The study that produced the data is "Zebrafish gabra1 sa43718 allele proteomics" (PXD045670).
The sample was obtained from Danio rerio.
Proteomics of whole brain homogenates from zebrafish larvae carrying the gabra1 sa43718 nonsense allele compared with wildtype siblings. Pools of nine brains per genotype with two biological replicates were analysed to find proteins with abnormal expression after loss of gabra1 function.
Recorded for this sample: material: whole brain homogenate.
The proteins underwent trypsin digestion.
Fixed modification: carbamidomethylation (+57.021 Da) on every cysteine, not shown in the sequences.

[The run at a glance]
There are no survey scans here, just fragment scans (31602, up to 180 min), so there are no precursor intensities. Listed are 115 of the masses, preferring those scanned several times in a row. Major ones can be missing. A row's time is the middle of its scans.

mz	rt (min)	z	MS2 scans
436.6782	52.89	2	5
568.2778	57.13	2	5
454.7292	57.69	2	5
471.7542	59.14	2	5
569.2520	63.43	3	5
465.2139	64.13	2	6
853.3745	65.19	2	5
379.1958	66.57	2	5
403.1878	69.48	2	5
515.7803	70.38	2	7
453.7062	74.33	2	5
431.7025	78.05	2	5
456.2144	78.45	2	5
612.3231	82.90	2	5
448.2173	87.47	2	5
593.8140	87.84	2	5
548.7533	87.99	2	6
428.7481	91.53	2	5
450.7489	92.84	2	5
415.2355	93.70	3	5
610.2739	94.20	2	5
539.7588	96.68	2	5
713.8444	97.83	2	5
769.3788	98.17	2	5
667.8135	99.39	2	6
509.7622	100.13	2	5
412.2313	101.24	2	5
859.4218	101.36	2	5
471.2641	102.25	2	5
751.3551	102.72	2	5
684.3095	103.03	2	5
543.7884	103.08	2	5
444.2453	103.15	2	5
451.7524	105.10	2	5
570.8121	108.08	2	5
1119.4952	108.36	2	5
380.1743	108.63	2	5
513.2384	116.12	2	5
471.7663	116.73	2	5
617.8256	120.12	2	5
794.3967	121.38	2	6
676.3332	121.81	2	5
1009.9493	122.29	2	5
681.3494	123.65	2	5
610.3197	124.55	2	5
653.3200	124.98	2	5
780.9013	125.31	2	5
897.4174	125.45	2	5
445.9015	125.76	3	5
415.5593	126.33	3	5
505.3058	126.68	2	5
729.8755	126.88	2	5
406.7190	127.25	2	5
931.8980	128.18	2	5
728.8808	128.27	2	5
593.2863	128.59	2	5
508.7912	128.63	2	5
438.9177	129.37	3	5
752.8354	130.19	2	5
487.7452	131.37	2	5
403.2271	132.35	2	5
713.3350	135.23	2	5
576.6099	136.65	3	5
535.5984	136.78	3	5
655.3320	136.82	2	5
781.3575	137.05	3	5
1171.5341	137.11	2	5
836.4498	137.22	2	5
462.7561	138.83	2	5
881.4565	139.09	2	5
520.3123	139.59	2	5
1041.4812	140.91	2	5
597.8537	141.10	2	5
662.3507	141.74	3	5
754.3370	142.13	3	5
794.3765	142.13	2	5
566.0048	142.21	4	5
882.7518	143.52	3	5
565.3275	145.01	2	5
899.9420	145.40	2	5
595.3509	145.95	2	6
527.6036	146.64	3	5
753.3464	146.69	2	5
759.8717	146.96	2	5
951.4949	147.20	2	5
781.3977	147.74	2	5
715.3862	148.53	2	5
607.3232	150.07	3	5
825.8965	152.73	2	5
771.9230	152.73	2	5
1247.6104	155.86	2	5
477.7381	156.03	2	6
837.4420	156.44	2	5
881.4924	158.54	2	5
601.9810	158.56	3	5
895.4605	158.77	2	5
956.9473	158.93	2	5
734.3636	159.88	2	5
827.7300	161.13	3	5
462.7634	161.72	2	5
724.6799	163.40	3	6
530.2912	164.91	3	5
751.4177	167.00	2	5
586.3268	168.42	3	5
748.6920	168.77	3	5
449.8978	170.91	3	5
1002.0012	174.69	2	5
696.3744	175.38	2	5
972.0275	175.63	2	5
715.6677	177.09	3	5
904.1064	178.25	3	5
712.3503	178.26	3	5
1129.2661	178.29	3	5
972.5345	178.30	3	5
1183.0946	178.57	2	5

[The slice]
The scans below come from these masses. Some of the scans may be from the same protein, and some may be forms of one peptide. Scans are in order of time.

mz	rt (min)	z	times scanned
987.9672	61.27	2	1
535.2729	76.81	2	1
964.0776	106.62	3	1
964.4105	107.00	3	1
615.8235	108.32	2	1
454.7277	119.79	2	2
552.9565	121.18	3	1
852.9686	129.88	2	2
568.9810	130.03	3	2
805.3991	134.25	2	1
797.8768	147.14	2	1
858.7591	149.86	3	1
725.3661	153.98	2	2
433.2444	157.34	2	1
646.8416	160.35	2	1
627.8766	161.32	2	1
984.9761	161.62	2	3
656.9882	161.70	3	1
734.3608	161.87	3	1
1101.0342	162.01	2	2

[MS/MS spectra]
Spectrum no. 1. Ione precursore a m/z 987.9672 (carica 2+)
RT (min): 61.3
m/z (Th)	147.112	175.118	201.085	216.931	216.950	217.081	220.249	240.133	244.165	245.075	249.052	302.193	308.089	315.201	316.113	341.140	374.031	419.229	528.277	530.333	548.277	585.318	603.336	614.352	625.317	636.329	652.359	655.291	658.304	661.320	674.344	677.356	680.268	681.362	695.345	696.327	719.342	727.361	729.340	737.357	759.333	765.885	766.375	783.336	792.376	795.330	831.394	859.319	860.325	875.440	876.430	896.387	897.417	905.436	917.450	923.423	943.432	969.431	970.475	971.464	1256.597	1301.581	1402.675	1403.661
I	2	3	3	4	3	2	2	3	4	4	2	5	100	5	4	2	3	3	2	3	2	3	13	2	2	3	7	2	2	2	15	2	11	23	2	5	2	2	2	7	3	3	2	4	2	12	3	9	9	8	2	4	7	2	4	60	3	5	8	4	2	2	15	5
What each peak is:
147.112: y1 +K
674.344: y6
1402.675: y13
765.885: y14(2+) +K
245.075: b2 +DE
316.113: b3 +A
1301.581: b12
217.081: a2
Potential peptides:
  DEAEKPSESAEKPAETEK: 90%
From: SWI/SNF complex subunit SMARCC1 isoform X1 (smarcc1a, F1Q9K1)

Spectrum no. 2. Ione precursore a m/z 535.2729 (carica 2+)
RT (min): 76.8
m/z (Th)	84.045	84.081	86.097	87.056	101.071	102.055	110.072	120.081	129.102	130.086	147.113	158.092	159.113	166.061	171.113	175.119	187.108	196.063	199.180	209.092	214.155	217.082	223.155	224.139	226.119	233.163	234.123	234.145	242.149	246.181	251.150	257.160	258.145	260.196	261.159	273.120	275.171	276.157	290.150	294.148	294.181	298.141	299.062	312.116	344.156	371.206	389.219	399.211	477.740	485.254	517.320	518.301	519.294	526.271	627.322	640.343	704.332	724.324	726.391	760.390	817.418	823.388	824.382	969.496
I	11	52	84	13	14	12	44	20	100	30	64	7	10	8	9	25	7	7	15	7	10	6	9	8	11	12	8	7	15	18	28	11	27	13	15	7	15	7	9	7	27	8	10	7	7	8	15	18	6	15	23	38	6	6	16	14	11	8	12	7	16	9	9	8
What each peak is:
175.119: y1 +R
399.211: y3 +HS
627.322: y5 +LD
726.391: y6 +V
273.120: b3 +GTN
344.156: b4 +A
158.092: y1-NH3
526.271: precursor-H2O(2+)
86.097: imm(L/I)
87.056: imm(N)
110.072: imm(H)
Potential peptides:
  GTNAVLDHSR: 98%
From: Guanine nucleotide-binding protein-like 3 (gnl3, Q6DRP2)

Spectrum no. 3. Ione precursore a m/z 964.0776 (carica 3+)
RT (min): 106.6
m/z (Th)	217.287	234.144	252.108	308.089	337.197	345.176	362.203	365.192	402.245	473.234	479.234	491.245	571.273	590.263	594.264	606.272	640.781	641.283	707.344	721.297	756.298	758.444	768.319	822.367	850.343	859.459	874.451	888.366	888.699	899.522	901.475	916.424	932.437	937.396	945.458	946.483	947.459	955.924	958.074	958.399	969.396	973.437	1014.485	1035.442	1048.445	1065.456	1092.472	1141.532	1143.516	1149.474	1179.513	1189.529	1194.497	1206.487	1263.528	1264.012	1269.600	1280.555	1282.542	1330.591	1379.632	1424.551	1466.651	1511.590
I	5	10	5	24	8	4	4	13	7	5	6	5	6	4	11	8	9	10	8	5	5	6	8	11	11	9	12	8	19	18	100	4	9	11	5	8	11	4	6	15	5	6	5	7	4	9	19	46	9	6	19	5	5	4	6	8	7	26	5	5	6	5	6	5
What each peak is:
234.144: y2 +SK
362.203: y3 +Q
491.245: y4 +E
606.272: y5 +D
721.297: y6 +D
850.343: y7 +E
1035.442: y9 +GK
1092.472: y10 +G
1179.513: y11 +S
590.263: y11(2+)
1280.555: y12 +T
640.781: y12(2+)
1379.632: y13 +V
1466.651: y14 +S
1206.487: y22(2+)
888.366: y24(3+) +HN
365.192: b4
479.234: b5 +N
594.264: b6 +D
707.344: b7 +L
822.367: b8 +D
937.396: b9 +D
1065.456: b10 +Q
1194.497: b11 +E
1424.551: b13 +DD
1511.590: b14 +S
756.298: b14(2+)
345.176: y3-NH3
473.234: y4-H2O
337.197: a4
958.074: precursor-H2O(3+)
958.399: precursor-NH3(3+)
252.108: HN internal
641.283: y12(2+) 13C
888.699: y24(3+) 13C
Potential peptides:
  GGIHNDLDDQEDDSVTSGGKEDDEQSK: 99%
From: SWI/SNF complex subunit SMARCC1 isoform X1 (smarcc1a, F1Q9K1)

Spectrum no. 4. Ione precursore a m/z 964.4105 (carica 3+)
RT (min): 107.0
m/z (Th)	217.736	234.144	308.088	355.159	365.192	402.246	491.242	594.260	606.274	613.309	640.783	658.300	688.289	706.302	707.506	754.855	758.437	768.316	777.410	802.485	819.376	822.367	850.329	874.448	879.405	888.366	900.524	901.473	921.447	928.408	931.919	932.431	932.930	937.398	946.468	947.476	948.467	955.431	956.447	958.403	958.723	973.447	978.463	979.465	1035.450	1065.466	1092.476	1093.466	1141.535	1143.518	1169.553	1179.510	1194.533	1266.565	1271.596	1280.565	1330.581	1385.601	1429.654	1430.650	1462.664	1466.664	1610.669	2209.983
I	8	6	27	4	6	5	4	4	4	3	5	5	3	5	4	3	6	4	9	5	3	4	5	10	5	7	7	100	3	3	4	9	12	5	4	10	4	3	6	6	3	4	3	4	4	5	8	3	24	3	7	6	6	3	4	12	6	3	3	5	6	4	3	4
What each peak is:
234.144: y2 +SK
491.242: y4 +EQ
606.274: y5 +D
850.329: y7 +ED
1035.450: y9 +GK
1092.476: y10 +G
1179.510: y11 +S
1280.565: y12 +T
640.783: y12(2+)
1466.664: y14 +SV
888.366: y24(3+)
365.192: b4
594.260: b6 +ND
822.367: b8 +LD
937.398: b9 +D
1065.466: b10 +Q
1610.669: b15
958.403: precursor-NH3(3+)
Potential peptides:
  GGIHNDLDDQEDDSVTSGGKEDDEQSK picked at isotope +1: 99%
From: SWI/SNF complex subunit SMARCC1 isoform X1 (smarcc1a, F1Q9K1)

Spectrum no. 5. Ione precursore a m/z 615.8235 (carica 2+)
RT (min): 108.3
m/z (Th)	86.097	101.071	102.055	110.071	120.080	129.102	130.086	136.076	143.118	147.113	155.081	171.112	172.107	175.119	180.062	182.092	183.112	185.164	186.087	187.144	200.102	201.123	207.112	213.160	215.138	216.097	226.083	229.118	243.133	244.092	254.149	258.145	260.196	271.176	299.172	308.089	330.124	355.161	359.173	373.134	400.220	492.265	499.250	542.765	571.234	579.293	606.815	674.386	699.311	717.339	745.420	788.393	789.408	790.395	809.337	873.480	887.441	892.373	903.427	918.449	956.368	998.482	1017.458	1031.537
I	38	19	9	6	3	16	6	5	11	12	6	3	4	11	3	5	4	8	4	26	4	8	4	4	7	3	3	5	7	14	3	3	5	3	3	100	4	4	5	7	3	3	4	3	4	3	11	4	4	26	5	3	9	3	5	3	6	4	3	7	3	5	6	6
What each peak is:
147.113: y1 +K
674.386: y5
789.408: y6 +D
918.449: y7 +E
1031.537: y8 +L
200.102: b2 +QA
542.765: b9(2+)
129.102: y1-H2O
130.086: y1-NH3
258.145: y2-H2O
182.092: b2-H2O
101.071: a1
172.107: a2
606.815: precursor-H2O(2+)
86.097: imm(L/I)
102.055: imm(E)
Potential peptides:
  QALEDELREK: 90%
From: E3 ubiquitin protein ligase (rnf40, A0AB32U5A5)

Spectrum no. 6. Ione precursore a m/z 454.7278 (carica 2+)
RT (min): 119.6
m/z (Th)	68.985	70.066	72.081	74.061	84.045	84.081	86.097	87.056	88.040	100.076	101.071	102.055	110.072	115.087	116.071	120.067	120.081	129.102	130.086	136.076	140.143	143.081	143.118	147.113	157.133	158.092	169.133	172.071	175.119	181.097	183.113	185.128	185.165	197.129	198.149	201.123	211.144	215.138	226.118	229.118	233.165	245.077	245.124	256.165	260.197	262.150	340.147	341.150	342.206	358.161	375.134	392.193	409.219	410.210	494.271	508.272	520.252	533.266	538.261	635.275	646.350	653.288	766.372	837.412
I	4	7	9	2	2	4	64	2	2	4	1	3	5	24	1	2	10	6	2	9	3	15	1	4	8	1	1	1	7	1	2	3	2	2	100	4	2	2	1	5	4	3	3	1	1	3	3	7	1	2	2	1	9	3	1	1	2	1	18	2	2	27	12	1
What each peak is:
175.119: y1 +R
262.150: y2 +S
409.219: y3 +F
538.261: y4 +E
653.288: y5 +D
766.372: y6 +L
837.412: y7 +A
143.081: b2 +AA
256.165: b3 +L
158.092: y1-NH3
245.124: y2-NH3
392.193: y3-NH3
520.252: y4-H2O
635.275: y5-H2O
115.087: a2
157.133: AL-CO internal
185.128: AL internal
201.123: LD-CO internal
229.118: LD internal
245.077: DE internal
340.147: LDE-H2O internal
358.161: LDE internal
84.045: imm(E-H2O)
86.097: imm(L/I)
88.040: imm(D)
102.055: imm(E)
120.081: imm(F)
Potential peptides:
  AALDEFSR: 99%
From: SWI/SNF complex subunit SMARCC1 isoform X1 (smarcc1a, F1Q9K1)

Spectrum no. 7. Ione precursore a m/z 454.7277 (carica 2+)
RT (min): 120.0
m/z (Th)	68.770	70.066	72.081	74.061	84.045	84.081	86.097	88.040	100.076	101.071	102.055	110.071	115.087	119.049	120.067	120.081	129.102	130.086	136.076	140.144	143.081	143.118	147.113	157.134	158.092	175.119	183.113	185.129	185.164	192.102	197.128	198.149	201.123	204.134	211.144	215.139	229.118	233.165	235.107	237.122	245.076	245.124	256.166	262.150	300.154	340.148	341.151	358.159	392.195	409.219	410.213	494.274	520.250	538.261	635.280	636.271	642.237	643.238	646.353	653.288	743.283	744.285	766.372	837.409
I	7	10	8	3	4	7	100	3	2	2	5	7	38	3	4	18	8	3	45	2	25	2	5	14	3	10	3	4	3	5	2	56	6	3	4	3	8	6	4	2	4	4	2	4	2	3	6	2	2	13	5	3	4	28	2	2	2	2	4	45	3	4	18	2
Same precursor as scan 6 and at about the same time. Recurring here: that scan's b3, y1, y2, y3, y4, y5, y6 and y7.
What each peak is:
175.119: y1 +R
262.150: y2 +S
409.219: y3 +F
538.261: y4 +E
653.288: y5 +D
766.372: y6 +L
837.409: y7 +A
143.081: b2 +AA
256.166: b3 +L
158.092: y1-NH3
245.124: y2-NH3
392.195: y3-NH3
520.250: y4-H2O
635.280: y5-H2O
115.087: a2
157.134: AL-CO internal
185.129: AL internal
201.123: LD-CO internal
229.118: LD internal
235.107: FS internal
245.076: DE internal
300.154: ALD internal
340.148: LDE-H2O internal
358.159: LDE internal
84.045: imm(E-H2O)
86.097: imm(L/I)
88.040: imm(D)
102.055: imm(E)
120.081: imm(F)
Potential peptides:
  AALDEFSR: 99%
From: SWI/SNF complex subunit SMARCC1 isoform X1 (smarcc1a, F1Q9K1)

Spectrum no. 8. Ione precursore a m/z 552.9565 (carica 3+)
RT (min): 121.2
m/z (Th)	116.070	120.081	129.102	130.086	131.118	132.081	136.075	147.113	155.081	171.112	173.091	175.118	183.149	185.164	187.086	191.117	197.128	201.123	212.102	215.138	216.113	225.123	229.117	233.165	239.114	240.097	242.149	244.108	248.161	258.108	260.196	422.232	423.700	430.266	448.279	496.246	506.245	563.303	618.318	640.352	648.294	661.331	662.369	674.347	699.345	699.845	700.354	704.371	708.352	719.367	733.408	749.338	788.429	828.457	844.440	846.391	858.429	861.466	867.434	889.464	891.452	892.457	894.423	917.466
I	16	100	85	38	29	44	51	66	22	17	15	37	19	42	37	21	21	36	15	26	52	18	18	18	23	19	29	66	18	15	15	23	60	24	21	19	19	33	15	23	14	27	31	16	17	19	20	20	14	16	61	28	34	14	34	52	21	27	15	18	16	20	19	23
What each peak is:
147.113: y1 +K
618.318: y5
788.429: y7 +AV
917.466: y8 +E
708.352: y12(2+)
242.149: b2 +LQ
129.102: y1-H2O
130.086: y1-NH3
700.354: y6-NH3
699.345: y12-H2O(2+)
699.845: y12-NH3(2+)
225.123: b2-NH3
Potential peptides:
  LQQELQEAVREGEK: 90%
From: E3 ubiquitin protein ligase (rnf40, A0AB32U5A5)
Apparently also in the isolation window: GWQAVDTTVK (2+), giving b2 244.108, y4 448.279, y5 563.303, y6 662.369, y7 733.408, y8 861.466

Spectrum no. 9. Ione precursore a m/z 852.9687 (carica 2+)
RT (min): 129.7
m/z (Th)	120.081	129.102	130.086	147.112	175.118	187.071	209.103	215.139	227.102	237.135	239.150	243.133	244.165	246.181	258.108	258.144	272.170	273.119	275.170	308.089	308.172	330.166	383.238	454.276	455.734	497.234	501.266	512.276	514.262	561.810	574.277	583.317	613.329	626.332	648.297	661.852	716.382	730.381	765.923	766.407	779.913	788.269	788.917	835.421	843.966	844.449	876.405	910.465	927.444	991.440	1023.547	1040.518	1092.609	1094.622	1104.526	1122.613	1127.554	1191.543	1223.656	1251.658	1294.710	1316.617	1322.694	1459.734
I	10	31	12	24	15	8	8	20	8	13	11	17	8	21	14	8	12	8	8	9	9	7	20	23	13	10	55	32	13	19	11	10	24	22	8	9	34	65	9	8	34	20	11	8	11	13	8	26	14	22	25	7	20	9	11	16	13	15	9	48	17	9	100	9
What each peak is:
147.112: y1 +K
246.181: y2 +V
383.238: y3 +H
454.276: y4 +A
583.317: y5 +E
1092.609: y10
514.262: b4
613.329: b5 +V
910.465: b8 +PAE
455.734: b8(2+)
1023.547: b9 +L
512.276: b9(2+)
1122.613: b10 +V
561.810: b10(2+)
1251.658: b11 +E
626.332: b11(2+)
1322.694: b12 +A
661.852: b12(2+)
730.381: b13(2+) +H
779.913: b14(2+) +V
129.102: y1-H2O
130.086: y1-NH3
716.382: y13-H2O(2+)
239.150: b2-NH3
497.234: b4-NH3
1094.622: a10
1223.656: a11
843.966: precursor-H2O(2+)
844.449: precursor-NH3(2+)
209.103: AH internal
237.135: HV internal
308.172: AHV internal
Potential peptides:
  VREEVPAELVEAHVK: 99%
From: SWI/SNF complex subunit SMARCC1 isoform X1 (smarcc1a, F1Q9K1)
Apparently also in the isolation window: LESGQSIDDLM[+15.9949]PEQK (2+), giving b2 243.133, y2 275.170, b3 330.166, y4 501.266, y5 648.297, y8 991.440, y9 1104.526

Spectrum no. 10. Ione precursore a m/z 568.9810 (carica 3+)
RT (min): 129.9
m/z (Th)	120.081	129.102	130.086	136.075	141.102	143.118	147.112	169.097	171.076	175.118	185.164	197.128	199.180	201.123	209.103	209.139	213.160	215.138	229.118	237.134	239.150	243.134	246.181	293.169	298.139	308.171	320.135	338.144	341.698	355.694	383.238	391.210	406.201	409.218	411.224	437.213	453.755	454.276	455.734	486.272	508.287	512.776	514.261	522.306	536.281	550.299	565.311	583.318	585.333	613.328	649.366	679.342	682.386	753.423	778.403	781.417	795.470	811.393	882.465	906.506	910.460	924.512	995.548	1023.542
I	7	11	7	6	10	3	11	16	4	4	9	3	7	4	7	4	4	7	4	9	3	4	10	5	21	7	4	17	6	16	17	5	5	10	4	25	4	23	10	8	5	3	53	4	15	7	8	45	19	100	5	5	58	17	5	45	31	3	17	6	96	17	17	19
The same neutral mass as scan 9, in a different charge state and at about the same time. Recurring here: scan 9's b8, b8(2+), b9, y1, y2, y3, y4 and y5.
What each peak is:
147.112: y1 +K
246.181: y2 +V
383.238: y3 +H
454.276: y4 +A
583.318: y5 +E
682.386: y6 +V
341.698: y6(2+)
795.470: y7 +L
924.512: y8 +E
995.548: y9 +A
514.261: b4
613.328: b5 +V
355.694: b6(2+) +P
781.417: b7 +A
391.210: b7(2+)
910.460: b8 +E
455.734: b8(2+)
1023.542: b9 +L
129.102: y1-H2O
130.086: y1-NH3
565.311: y5-H2O
906.506: y8-H2O
453.755: y8-H2O(2+)
239.150: b2-NH3
120.081: b2-NH3(2+)
585.333: a5
753.423: a7
882.465: a8
141.102: PA-CO internal
169.097: PA internal
185.164: LV-CO internal
197.128: VP internal
201.123: EV-CO internal
209.103: AH internal
209.139: HV-CO internal
213.160: LV internal
215.138: EL-CO internal
229.118: EV internal
237.134: HV internal
243.134: EL internal
298.139: PAE internal
308.171: AHV internal
320.135: EAH-H2O internal
338.144: EAH internal
411.224: PAEL internal
437.213: VEAH internal
Potential peptides:
  VREEVPAELVEAHVK: 99%
From: SWI/SNF complex subunit SMARCC1 isoform X1 (smarcc1a, F1Q9K1)

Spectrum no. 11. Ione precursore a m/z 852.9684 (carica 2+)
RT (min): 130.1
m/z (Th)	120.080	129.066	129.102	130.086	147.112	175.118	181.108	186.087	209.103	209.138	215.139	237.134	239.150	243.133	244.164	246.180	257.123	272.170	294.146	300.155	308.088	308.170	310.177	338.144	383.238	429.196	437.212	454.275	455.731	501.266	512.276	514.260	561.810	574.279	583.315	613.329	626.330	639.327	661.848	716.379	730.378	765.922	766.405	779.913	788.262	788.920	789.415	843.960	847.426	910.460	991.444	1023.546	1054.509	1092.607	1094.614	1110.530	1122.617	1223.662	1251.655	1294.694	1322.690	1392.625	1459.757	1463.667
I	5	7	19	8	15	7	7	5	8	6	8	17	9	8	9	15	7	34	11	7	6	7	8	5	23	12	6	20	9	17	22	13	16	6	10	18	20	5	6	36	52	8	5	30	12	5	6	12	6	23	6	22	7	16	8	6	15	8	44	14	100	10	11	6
Same precursor as scan 9 and at about the same time. Shared peaks include that scan's b13(2+), b14(2+), y1, y2, y3, y4, y5 and y10.
What each peak is:
147.112: y1 +K
246.180: y2 +V
383.238: y3 +H
454.275: y4 +A
583.315: y5 +E
1092.607: y10
514.260: b4
613.329: b5 +V
910.460: b8 +PAE
455.731: b8(2+)
1023.546: b9 +L
512.276: b9(2+)
1122.617: b10 +V
561.810: b10(2+)
1251.655: b11 +E
626.330: b11(2+)
1322.690: b12 +A
661.848: b12(2+)
1459.757: b13 +H
730.378: b13(2+)
779.913: b14(2+) +V
129.102: y1-H2O
130.086: y1-NH3
716.379: y13-H2O(2+)
239.150: b2-NH3
1094.614: a10
1223.662: a11
1294.694: a12
843.960: precursor-H2O(2+)
181.108: AH-CO internal
209.103: AH internal
209.138: HV-CO internal
215.139: EL-CO internal
237.134: HV internal
243.133: EL internal
300.155: VEA internal
308.170: AHV internal
338.144: EAH internal
437.212: VEAH internal
Potential peptides:
  VREEVPAELVEAHVK: 99%
From: SWI/SNF complex subunit SMARCC1 isoform X1 (smarcc1a, F1Q9K1)

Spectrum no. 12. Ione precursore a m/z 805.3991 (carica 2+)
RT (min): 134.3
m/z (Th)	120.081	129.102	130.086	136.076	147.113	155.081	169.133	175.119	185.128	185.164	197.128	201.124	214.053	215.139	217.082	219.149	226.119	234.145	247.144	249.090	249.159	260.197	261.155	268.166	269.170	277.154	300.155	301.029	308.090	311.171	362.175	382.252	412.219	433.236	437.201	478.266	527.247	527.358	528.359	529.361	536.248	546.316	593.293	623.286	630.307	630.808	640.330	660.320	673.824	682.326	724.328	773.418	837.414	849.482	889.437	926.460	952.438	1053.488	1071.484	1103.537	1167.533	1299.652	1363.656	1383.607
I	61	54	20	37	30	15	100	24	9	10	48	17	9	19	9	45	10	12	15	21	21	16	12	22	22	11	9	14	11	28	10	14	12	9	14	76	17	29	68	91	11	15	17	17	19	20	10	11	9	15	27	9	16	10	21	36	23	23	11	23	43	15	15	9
What each peak is:
147.113: y1 +K
261.155: y2 +N
536.248: y4 +M[+15.9949]Q
623.286: y5 +S
724.328: y6 +T
837.414: y7 +L
952.438: y8 +D
1053.488: y9 +T
527.247: y9(2+)
1167.533: y10 +N
1363.656: y12 +PV
682.326: y12(2+)
247.144: b2 +FV
129.102: y1-H2O
130.086: y1-NH3
773.418: y7-CH4SO
1103.537: y10-CH4SO
1299.652: y12-CH4SO
673.824: y12-NH3(2+)
219.149: a2
311.171: PVN internal
412.219: PVNT internal
640.330: PVNTDL internal
120.081: imm(F)
Potential peptides:
  FVPVNTDLTSM[+15.9949]QNK: 99%
From: Guanine nucleotide-binding protein-like 3 (gnl3, Q6DRP2)

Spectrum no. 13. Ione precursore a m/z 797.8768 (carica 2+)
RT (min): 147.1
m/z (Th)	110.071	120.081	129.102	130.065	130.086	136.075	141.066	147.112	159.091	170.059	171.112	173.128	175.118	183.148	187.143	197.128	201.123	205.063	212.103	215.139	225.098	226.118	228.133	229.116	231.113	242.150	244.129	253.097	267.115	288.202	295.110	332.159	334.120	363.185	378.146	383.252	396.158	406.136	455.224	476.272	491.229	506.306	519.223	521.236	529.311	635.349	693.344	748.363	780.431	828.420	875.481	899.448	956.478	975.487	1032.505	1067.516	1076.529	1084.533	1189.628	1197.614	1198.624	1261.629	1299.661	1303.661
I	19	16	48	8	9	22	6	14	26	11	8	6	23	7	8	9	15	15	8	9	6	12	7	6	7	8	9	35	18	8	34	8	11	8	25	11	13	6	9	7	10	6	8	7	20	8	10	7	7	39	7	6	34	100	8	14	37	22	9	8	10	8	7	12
What each peak is:
175.118: y1 +R
288.202: y2 +L
506.306: y4 +AF
635.349: y5 +E
975.487: y8 +PNE
1076.529: y9 +T
1189.628: y10 +L
1303.661: y11 +N
205.063: b2 +M[+15.9949]G
406.136: b4 +SN
519.223: b5 +L
141.066: b2-CH4SO
455.224: b5-CH4SO
378.146: a4
491.229: a5
120.081: imm(F)
Potential peptides:
  M[+15.9949]GSNLTPNEEAFLR: 99%
From: Beta-catenin-interacting protein 1 (ctnnbip1, Q9I903)

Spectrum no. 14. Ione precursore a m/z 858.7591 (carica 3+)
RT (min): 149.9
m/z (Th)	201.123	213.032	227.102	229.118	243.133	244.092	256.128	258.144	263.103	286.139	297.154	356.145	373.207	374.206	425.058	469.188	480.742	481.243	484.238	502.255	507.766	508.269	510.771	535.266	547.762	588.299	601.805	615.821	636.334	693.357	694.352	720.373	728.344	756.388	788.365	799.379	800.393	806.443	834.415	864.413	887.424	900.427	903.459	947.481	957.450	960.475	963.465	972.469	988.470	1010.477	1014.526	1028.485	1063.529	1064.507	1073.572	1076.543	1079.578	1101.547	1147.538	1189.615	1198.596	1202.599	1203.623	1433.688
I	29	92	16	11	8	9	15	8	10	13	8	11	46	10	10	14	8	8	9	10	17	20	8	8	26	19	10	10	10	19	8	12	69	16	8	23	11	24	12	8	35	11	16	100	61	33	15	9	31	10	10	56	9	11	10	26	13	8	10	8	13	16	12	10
What each peak is:
373.207: y3 +PEK
502.255: y4 +E
728.344: y6 +PE
799.379: y7 +A
900.427: y8 +T
957.450: y9 +G
1028.485: y10 +A
1198.596: y12 +GI
374.206: b4
588.299: b6 +VD
756.388: b8 +PA
903.459: b9 +F
960.475: b10 +G
480.742: b10(2+)
1073.572: b11 +L
1202.599: b12 +E
601.805: b12(2+)
1433.688: b15 +SSG
258.144: y2-H2O
484.238: y4-H2O
1010.477: y10-H2O
286.139: b6-NH3(2+)
800.393: b17-H2O(2+)
227.102: PE internal
243.133: LE internal
356.145: PEE internal
481.243: b10(2+) 13C
Potential peptides:
  STGKVDPAFGLESSGIAGTAPEEPEK: 99%
From: SWI/SNF complex subunit SMARCC1 isoform X1 (smarcc1a, F1Q9K1)

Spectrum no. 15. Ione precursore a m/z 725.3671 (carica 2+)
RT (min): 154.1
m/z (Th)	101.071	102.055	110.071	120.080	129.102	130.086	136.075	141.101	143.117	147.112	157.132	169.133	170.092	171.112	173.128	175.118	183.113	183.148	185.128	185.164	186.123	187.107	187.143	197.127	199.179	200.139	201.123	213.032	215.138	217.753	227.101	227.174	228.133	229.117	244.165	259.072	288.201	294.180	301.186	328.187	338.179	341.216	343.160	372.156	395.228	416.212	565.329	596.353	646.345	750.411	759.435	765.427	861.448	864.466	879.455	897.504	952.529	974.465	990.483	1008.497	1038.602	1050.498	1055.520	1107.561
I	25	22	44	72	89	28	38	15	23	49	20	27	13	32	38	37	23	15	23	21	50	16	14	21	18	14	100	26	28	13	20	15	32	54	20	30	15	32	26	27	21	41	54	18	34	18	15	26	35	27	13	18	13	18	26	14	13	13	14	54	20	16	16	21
What each peak is:
147.112: y1 +K
294.180: y2 +F
395.228: y3 +T
565.329: y5 +GI
750.411: y7 +GQ
879.455: y8 +E
1008.497: y9 +E
1107.561: y10 +V
229.117: b2 +DL
343.160: b3 +N
129.102: y1-H2O
130.086: y1-NH3
861.448: y8-H2O
990.483: y9-H2O
201.123: a2
101.071: imm(Q)
102.055: imm(E)
120.080: imm(F)
Potential peptides:
  DLNVEEGQGITFK: 99%
From: S100 calcium binding protein V1 (s100v1, A0AB13A9Y8)

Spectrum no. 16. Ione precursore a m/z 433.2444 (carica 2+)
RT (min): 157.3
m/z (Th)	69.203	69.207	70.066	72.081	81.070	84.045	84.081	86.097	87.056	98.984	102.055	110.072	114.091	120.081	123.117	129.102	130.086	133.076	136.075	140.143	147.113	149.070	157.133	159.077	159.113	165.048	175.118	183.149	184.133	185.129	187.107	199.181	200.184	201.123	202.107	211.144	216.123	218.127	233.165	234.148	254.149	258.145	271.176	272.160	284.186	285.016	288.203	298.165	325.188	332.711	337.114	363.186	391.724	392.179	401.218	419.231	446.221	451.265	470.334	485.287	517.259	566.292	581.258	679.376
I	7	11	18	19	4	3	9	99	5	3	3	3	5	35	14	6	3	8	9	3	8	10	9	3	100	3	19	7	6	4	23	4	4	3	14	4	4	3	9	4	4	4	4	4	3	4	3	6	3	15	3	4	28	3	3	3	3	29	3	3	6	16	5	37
What each peak is:
175.118: y1 +R
288.203: y2 +L
451.265: y3 +Y
566.292: y4 +D
679.376: y5 +L
187.107: b2 +SV
271.176: y2-NH3
159.113: a2
392.179: LDY internal
72.081: imm(V)
86.097: imm(L/I)
136.075: imm(Y)
Potential peptides:
  SVLDYLR: 99%
From: Leucine-rich repeat-containing protein 47 (lrrc47, A8WFY2)

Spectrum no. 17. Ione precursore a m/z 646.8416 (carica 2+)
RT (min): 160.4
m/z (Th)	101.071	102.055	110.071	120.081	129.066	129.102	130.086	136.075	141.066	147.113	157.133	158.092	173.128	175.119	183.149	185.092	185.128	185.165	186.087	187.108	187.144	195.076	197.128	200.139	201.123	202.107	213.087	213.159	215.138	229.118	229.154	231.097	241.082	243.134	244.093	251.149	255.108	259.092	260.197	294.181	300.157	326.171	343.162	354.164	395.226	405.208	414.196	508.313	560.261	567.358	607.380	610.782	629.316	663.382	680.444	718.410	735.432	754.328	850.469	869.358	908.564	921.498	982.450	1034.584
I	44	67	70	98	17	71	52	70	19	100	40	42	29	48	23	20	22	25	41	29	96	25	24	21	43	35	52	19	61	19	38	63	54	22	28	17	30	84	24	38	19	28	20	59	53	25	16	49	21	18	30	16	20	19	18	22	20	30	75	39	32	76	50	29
What each peak is:
147.113: y1 +K
294.181: y2 +F
395.226: y3 +T
508.313: y4 +L
607.380: y5 +V
735.432: y6 +Q
850.469: y7 +D
921.498: y8 +A
1034.584: y9 +L
259.092: b2 +EE
129.102: y1-H2O
130.086: y1-NH3
718.410: y6-NH3
241.082: b2-H2O
354.164: b3-H2O
102.055: a1
231.097: a2
300.157: LAD internal
343.162: DQV internal
414.196: ADQV internal
101.071: imm(Q)
120.081: imm(F)
Potential peptides:
  EELADQVLTFK: 99%
From: E3 ubiquitin protein ligase (rnf40, A0AB32U5A5)

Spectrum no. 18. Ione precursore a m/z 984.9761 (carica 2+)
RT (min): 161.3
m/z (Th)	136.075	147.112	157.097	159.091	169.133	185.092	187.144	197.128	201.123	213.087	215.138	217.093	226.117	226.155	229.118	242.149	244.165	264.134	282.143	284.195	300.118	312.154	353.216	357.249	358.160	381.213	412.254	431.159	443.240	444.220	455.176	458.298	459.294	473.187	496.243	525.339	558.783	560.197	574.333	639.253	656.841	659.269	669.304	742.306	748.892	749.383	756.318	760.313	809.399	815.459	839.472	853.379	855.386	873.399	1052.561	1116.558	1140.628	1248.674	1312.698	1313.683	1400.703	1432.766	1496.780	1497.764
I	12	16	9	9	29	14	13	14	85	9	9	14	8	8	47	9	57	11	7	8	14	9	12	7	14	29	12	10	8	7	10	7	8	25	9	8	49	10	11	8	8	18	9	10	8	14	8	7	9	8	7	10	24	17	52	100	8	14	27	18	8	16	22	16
What each peak is:
147.112: y1 +K
244.165: y2 +P
357.249: y3 +L
458.298: y4 +T
1116.558: y10
558.783: y10(2+)
656.841: y12(2+) +PV
748.892: y14(2+) +PS
229.118: b2 +DL
358.160: b3 +E
473.187: b4 +D
226.155: y2-H2O
1052.561: y10-CH4SO
1248.674: y12-CH4SO
1432.766: y14-CH4SO
455.176: b4-H2O
201.123: a2
157.097: PS-CO internal
169.133: PV-CO internal
185.092: PS internal
187.144: TL-CO internal
197.128: PV internal
213.087: DP internal
215.138: TL internal
264.134: PSP-H2O internal
282.143: PSP internal
300.118: DPS internal
381.213: PSPV internal
431.159: PGM[+15.9949]E internal
560.197: PGM[+15.9949]EE internal
659.269: PGM[+15.9949]EEV internal
Potential peptides:
  DLEDPSPVPGM[+15.9949]EEVTLPK: 99%
From: SWI/SNF complex subunit SMARCC1 isoform X1 (smarcc1a, F1Q9K1)

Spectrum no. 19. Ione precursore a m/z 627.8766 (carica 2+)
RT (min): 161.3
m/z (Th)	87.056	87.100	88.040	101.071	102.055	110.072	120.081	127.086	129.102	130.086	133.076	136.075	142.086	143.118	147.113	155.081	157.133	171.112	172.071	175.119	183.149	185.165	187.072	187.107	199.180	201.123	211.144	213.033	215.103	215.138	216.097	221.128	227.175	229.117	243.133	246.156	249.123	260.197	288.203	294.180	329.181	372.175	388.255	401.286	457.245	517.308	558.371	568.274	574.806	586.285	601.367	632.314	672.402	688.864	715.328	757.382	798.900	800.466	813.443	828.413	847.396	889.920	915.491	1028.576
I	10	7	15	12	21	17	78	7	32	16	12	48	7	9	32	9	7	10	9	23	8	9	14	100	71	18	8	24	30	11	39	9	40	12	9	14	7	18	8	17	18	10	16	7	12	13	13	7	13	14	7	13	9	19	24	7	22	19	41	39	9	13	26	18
What each peak is:
147.113: y1 +K
260.197: y2 +L
388.255: y4 +GA
672.402: y7 +NGI
800.466: y9 +GA
915.491: y10 +D
1028.576: y11 +L
227.175: b2 +LL
129.102: y1-H2O
130.086: y1-NH3
199.180: a2
87.056: imm(N)
88.040: imm(D)
Potential peptides:
  LLLDGANGIGALK: 99%
From: Phosphoacetylglucosamine mutase (pgm3, Q5XFY0)

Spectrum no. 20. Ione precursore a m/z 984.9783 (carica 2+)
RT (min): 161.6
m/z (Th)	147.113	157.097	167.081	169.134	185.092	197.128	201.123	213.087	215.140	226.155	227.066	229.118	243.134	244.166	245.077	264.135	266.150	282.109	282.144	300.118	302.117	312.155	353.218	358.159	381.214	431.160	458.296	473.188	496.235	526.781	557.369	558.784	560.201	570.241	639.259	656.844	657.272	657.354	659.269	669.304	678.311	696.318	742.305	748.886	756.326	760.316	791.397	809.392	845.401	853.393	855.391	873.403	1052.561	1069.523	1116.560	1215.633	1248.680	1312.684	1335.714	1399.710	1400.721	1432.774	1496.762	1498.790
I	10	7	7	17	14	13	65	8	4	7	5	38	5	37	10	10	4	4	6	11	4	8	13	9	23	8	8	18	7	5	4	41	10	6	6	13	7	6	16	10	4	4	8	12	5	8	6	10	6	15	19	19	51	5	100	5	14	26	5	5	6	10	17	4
The same precursor as scan 18 and at about the same time. Recurring here: scan 18's b4, y1, y2, y4, y10, y10(2+), y12(2+) and y14(2+).
What each peak is:
147.113: y1 +K
244.166: y2 +P
458.296: y4 +TL
557.369: y5 +V
1116.560: y10
558.784: y10(2+)
1215.633: y11 +V
1312.684: y12 +P
656.844: y12(2+)
1399.710: y13 +S
1496.762: y14 +P
748.886: y14(2+)
229.118: b2 +DL
358.159: b3 +E
473.188: b4 +D
570.241: b5 +P
657.272: b6 +S
853.393: b8 +PV
226.155: y2-H2O
1052.561: y10-CH4SO
526.781: y10-CH4SO(2+)
1248.680: y12-CH4SO
1335.714: y13-CH4SO
1432.774: y14-CH4SO
639.259: b6-H2O
201.123: a2
157.097: PS-CO internal
167.081: PS-H2O internal
169.134: PV-CO internal
185.092: PS internal
197.128: PV internal
213.087: DP internal
215.140: TL internal
227.066: ED-H2O internal
243.134: LE internal
245.077: ED internal
264.135: PSP-H2O internal
282.109: DPS-H2O internal
282.144: PSP internal
300.118: DPS internal
302.117: PGM[+15.9949] internal
381.214: PSPV internal
431.160: PGM[+15.9949]E internal
560.201: PGM[+15.9949]EE internal
659.269: PGM[+15.9949]EEV internal
1400.721: y13 13C
Potential peptides:
  DLEDPSPVPGM[+15.9949]EEVTLPK: 99%
From: SWI/SNF complex subunit SMARCC1 isoform X1 (smarcc1a, F1Q9K1)

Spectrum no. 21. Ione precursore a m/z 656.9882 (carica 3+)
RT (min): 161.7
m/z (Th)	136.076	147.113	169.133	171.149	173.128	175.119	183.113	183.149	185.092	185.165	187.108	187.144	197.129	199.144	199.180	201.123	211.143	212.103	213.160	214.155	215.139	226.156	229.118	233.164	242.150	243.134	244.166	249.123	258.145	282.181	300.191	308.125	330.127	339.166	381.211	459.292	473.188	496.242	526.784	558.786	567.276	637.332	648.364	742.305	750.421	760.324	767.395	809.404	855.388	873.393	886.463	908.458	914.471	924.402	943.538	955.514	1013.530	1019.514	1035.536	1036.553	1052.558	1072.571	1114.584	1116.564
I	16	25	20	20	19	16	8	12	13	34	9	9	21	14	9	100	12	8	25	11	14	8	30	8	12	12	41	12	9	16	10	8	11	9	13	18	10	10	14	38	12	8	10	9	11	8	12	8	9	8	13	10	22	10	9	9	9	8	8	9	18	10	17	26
The same neutral mass as scan 20, in a different charge state and at about the same time. The peaks in common include that scan's b2, b4, y1, y2, y10 and y10(2+).
What each peak is:
147.113: y1 +K
244.166: y2 +P
1019.514: y9
1116.564: y10 +P
558.786: y10(2+)
229.118: b2 +DL
473.188: b4 +ED
226.156: y2-H2O
955.514: y9-CH4SO
1052.558: y10-CH4SO
526.784: y10-CH4SO(2+)
201.123: a2
Potential peptides:
  DLEDPSPVPGM[+15.9949]EEVTLPK: 90%
From: SWI/SNF complex subunit SMARCC1 isoform X1 (smarcc1a, F1Q9K1)

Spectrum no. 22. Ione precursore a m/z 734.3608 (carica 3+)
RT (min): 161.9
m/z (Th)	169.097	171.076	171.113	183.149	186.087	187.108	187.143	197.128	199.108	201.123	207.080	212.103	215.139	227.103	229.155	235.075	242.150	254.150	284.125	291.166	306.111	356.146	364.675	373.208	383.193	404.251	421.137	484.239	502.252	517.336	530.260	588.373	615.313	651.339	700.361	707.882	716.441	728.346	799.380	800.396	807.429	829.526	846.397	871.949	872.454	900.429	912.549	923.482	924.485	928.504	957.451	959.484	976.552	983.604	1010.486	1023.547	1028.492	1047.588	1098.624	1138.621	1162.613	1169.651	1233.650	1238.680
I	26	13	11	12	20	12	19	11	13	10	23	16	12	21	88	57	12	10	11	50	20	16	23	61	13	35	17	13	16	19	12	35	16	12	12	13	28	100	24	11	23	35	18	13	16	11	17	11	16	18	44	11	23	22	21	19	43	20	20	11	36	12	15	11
Against scan 14, the neutral mass is about 373.19 Da lighter. Recurring here: that scan's y3, y4, y6, y7, y8, y9 and y10. Moved by the same mass: scan 14's b8 to 383.193 (b4 here), b9 to 530.260 (b5 here), b11 to 700.361 (b7 here).
What each peak is:
373.208: y3 +PEK
187.108: y3(2+)
502.252: y4 +E
728.346: y6 +PE
364.675: y6(2+)
799.380: y7 +A
900.429: y8 +T
957.451: y9 +G
1028.492: y10 +A
383.193: b4
530.260: b5 +F
700.361: b7 +GL
484.239: y4-H2O
1010.486: y10-H2O
242.150: GIA internal
284.125: DPA internal
356.146: PEE internal
615.313: PAFGLE internal
Potential peptides:
  VDPAFGLESSGIAGTAPEEPEK: 90%
From: SWI/SNF complex subunit SMARCC1 isoform X1 (smarcc1a, F1Q9K1)
Apparently also in the isolation window: M[+15.9949]SADAM[+15.9949]LQALLGSK (2+), giving b2 235.075, y3 291.166, b3 306.111, y4 404.251, b4 421.137, y5 517.336, y6 588.373, y9 976.552, y10 1047.588, y11 1162.613, y12 1233.650

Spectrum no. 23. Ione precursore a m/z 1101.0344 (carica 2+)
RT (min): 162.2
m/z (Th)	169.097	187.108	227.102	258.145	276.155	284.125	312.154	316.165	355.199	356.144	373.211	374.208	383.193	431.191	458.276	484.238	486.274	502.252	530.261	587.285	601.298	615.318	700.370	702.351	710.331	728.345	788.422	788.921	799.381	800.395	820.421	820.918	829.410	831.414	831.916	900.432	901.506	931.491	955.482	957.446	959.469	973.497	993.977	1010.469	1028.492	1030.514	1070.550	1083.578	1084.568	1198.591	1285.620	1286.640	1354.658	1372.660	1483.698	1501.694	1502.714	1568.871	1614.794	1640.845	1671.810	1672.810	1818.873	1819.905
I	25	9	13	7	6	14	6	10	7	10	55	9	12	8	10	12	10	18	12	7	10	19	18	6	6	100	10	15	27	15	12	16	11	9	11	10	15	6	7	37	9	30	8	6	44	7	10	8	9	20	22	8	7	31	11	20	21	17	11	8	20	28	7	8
The same neutral mass as scan 22, at another charge and at about the same time. Shared peaks include scan 22's b7, y3, y4, y6, y7, y8, y9 and y10.
What each peak is:
276.155: y2 +EK
373.211: y3 +P
502.252: y4 +E
728.345: y6 +PE
799.381: y7 +A
900.432: y8 +T
957.446: y9 +G
1028.492: y10 +A
1198.591: y12 +GI
1285.620: y13 +S
1372.660: y14 +S
1501.694: y15 +E
1614.794: y16 +L
1671.810: y17 +G
1818.873: y18 +F
993.977: y20(2+) +PA
312.154: b3 +VDP
383.193: b4 +A
530.261: b5 +F
587.285: b6 +G
700.370: b7 +L
829.410: b8 +E
258.145: y2-H2O
355.199: y3-H2O
484.238: y4-H2O
710.331: y6-H2O
1010.469: y10-H2O
1354.658: y14-H2O
1483.698: y15-H2O
187.108: a2
169.097: PA internal
227.102: PE internal
284.125: DPA internal
316.165: PAF internal
356.144: PEE internal
431.191: DPAF internal
486.274: PAFGL internal
615.318: PAFGLE internal
1672.810: y17 13C
Potential peptides:
  VDPAFGLESSGIAGTAPEEPEK: 99%
From: SWI/SNF complex subunit SMARCC1 isoform X1 (smarcc1a, F1Q9K1)

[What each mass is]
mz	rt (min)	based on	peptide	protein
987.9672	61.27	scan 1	DEAEKPSESAEKPAETEK	smarcc1a
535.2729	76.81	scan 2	GTNAVLDHSR	gnl3
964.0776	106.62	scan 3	GGIHNDLDDQEDDSVTSGGKEDDEQSK	smarcc1a
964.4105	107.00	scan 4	GGIHNDLDDQEDDSVTSGGKEDDEQSK picked at isotope +1	smarcc1a
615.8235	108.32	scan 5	QALEDELREK	rnf40
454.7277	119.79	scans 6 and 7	AALDEFSR	smarcc1a
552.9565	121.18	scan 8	LQQELQEAVREGEK	rnf40
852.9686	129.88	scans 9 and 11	VREEVPAELVEAHVK	smarcc1a
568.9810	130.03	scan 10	VREEVPAELVEAHVK	smarcc1a
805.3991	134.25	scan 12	FVPVNTDLTSM[+15.9949]QNK	gnl3
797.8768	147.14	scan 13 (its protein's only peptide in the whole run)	M[+15.9949]GSNLTPNEEAFLR	ctnnbip1 (rests on one peptide)
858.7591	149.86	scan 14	STGKVDPAFGLESSGIAGTAPEEPEK	smarcc1a
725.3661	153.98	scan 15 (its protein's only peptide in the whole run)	DLNVEEGQGITFK	s100v1 (rests on one peptide)
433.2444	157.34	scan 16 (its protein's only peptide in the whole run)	SVLDYLR	lrrc47 (rests on one peptide)
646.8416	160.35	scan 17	EELADQVLTFK	rnf40
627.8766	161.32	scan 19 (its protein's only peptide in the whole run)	LLLDGANGIGALK	pgm3 (rests on one peptide)
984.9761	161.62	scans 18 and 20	DLEDPSPVPGM[+15.9949]EEVTLPK	smarcc1a
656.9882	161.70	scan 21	DLEDPSPVPGM[+15.9949]EEVTLPK	smarcc1a
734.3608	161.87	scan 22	VDPAFGLESSGIAGTAPEEPEK	smarcc1a
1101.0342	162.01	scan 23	VDPAFGLESSGIAGTAPEEPEK	smarcc1a

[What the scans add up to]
- Scans 1, 3, 4, 6, 7, 9, 10, 11, 14, 18, 20, 21, 22 and 23: 7 peptides of SWI/SNF complex subunit SMARCC1 isoform X1 (smarcc1a, F1Q9K1). These scans cover residues 366-383, 398-424, 711-733, 741-766 and 791-808 of its 1089 residues.
- Scans 2 and 12: 2 peptides of Guanine nucleotide-binding protein-like 3 (gnl3, Q6DRP2). These scans cover residues 226-235 and 535-548 of its 561 residues.
- Scans 5, 8 and 17: 3 peptides of E3 ubiquitin protein ligase (rnf40, A0AB32U5A5). These scans cover residues 75-84, 420-433 and 817-827 of its 1010 residues.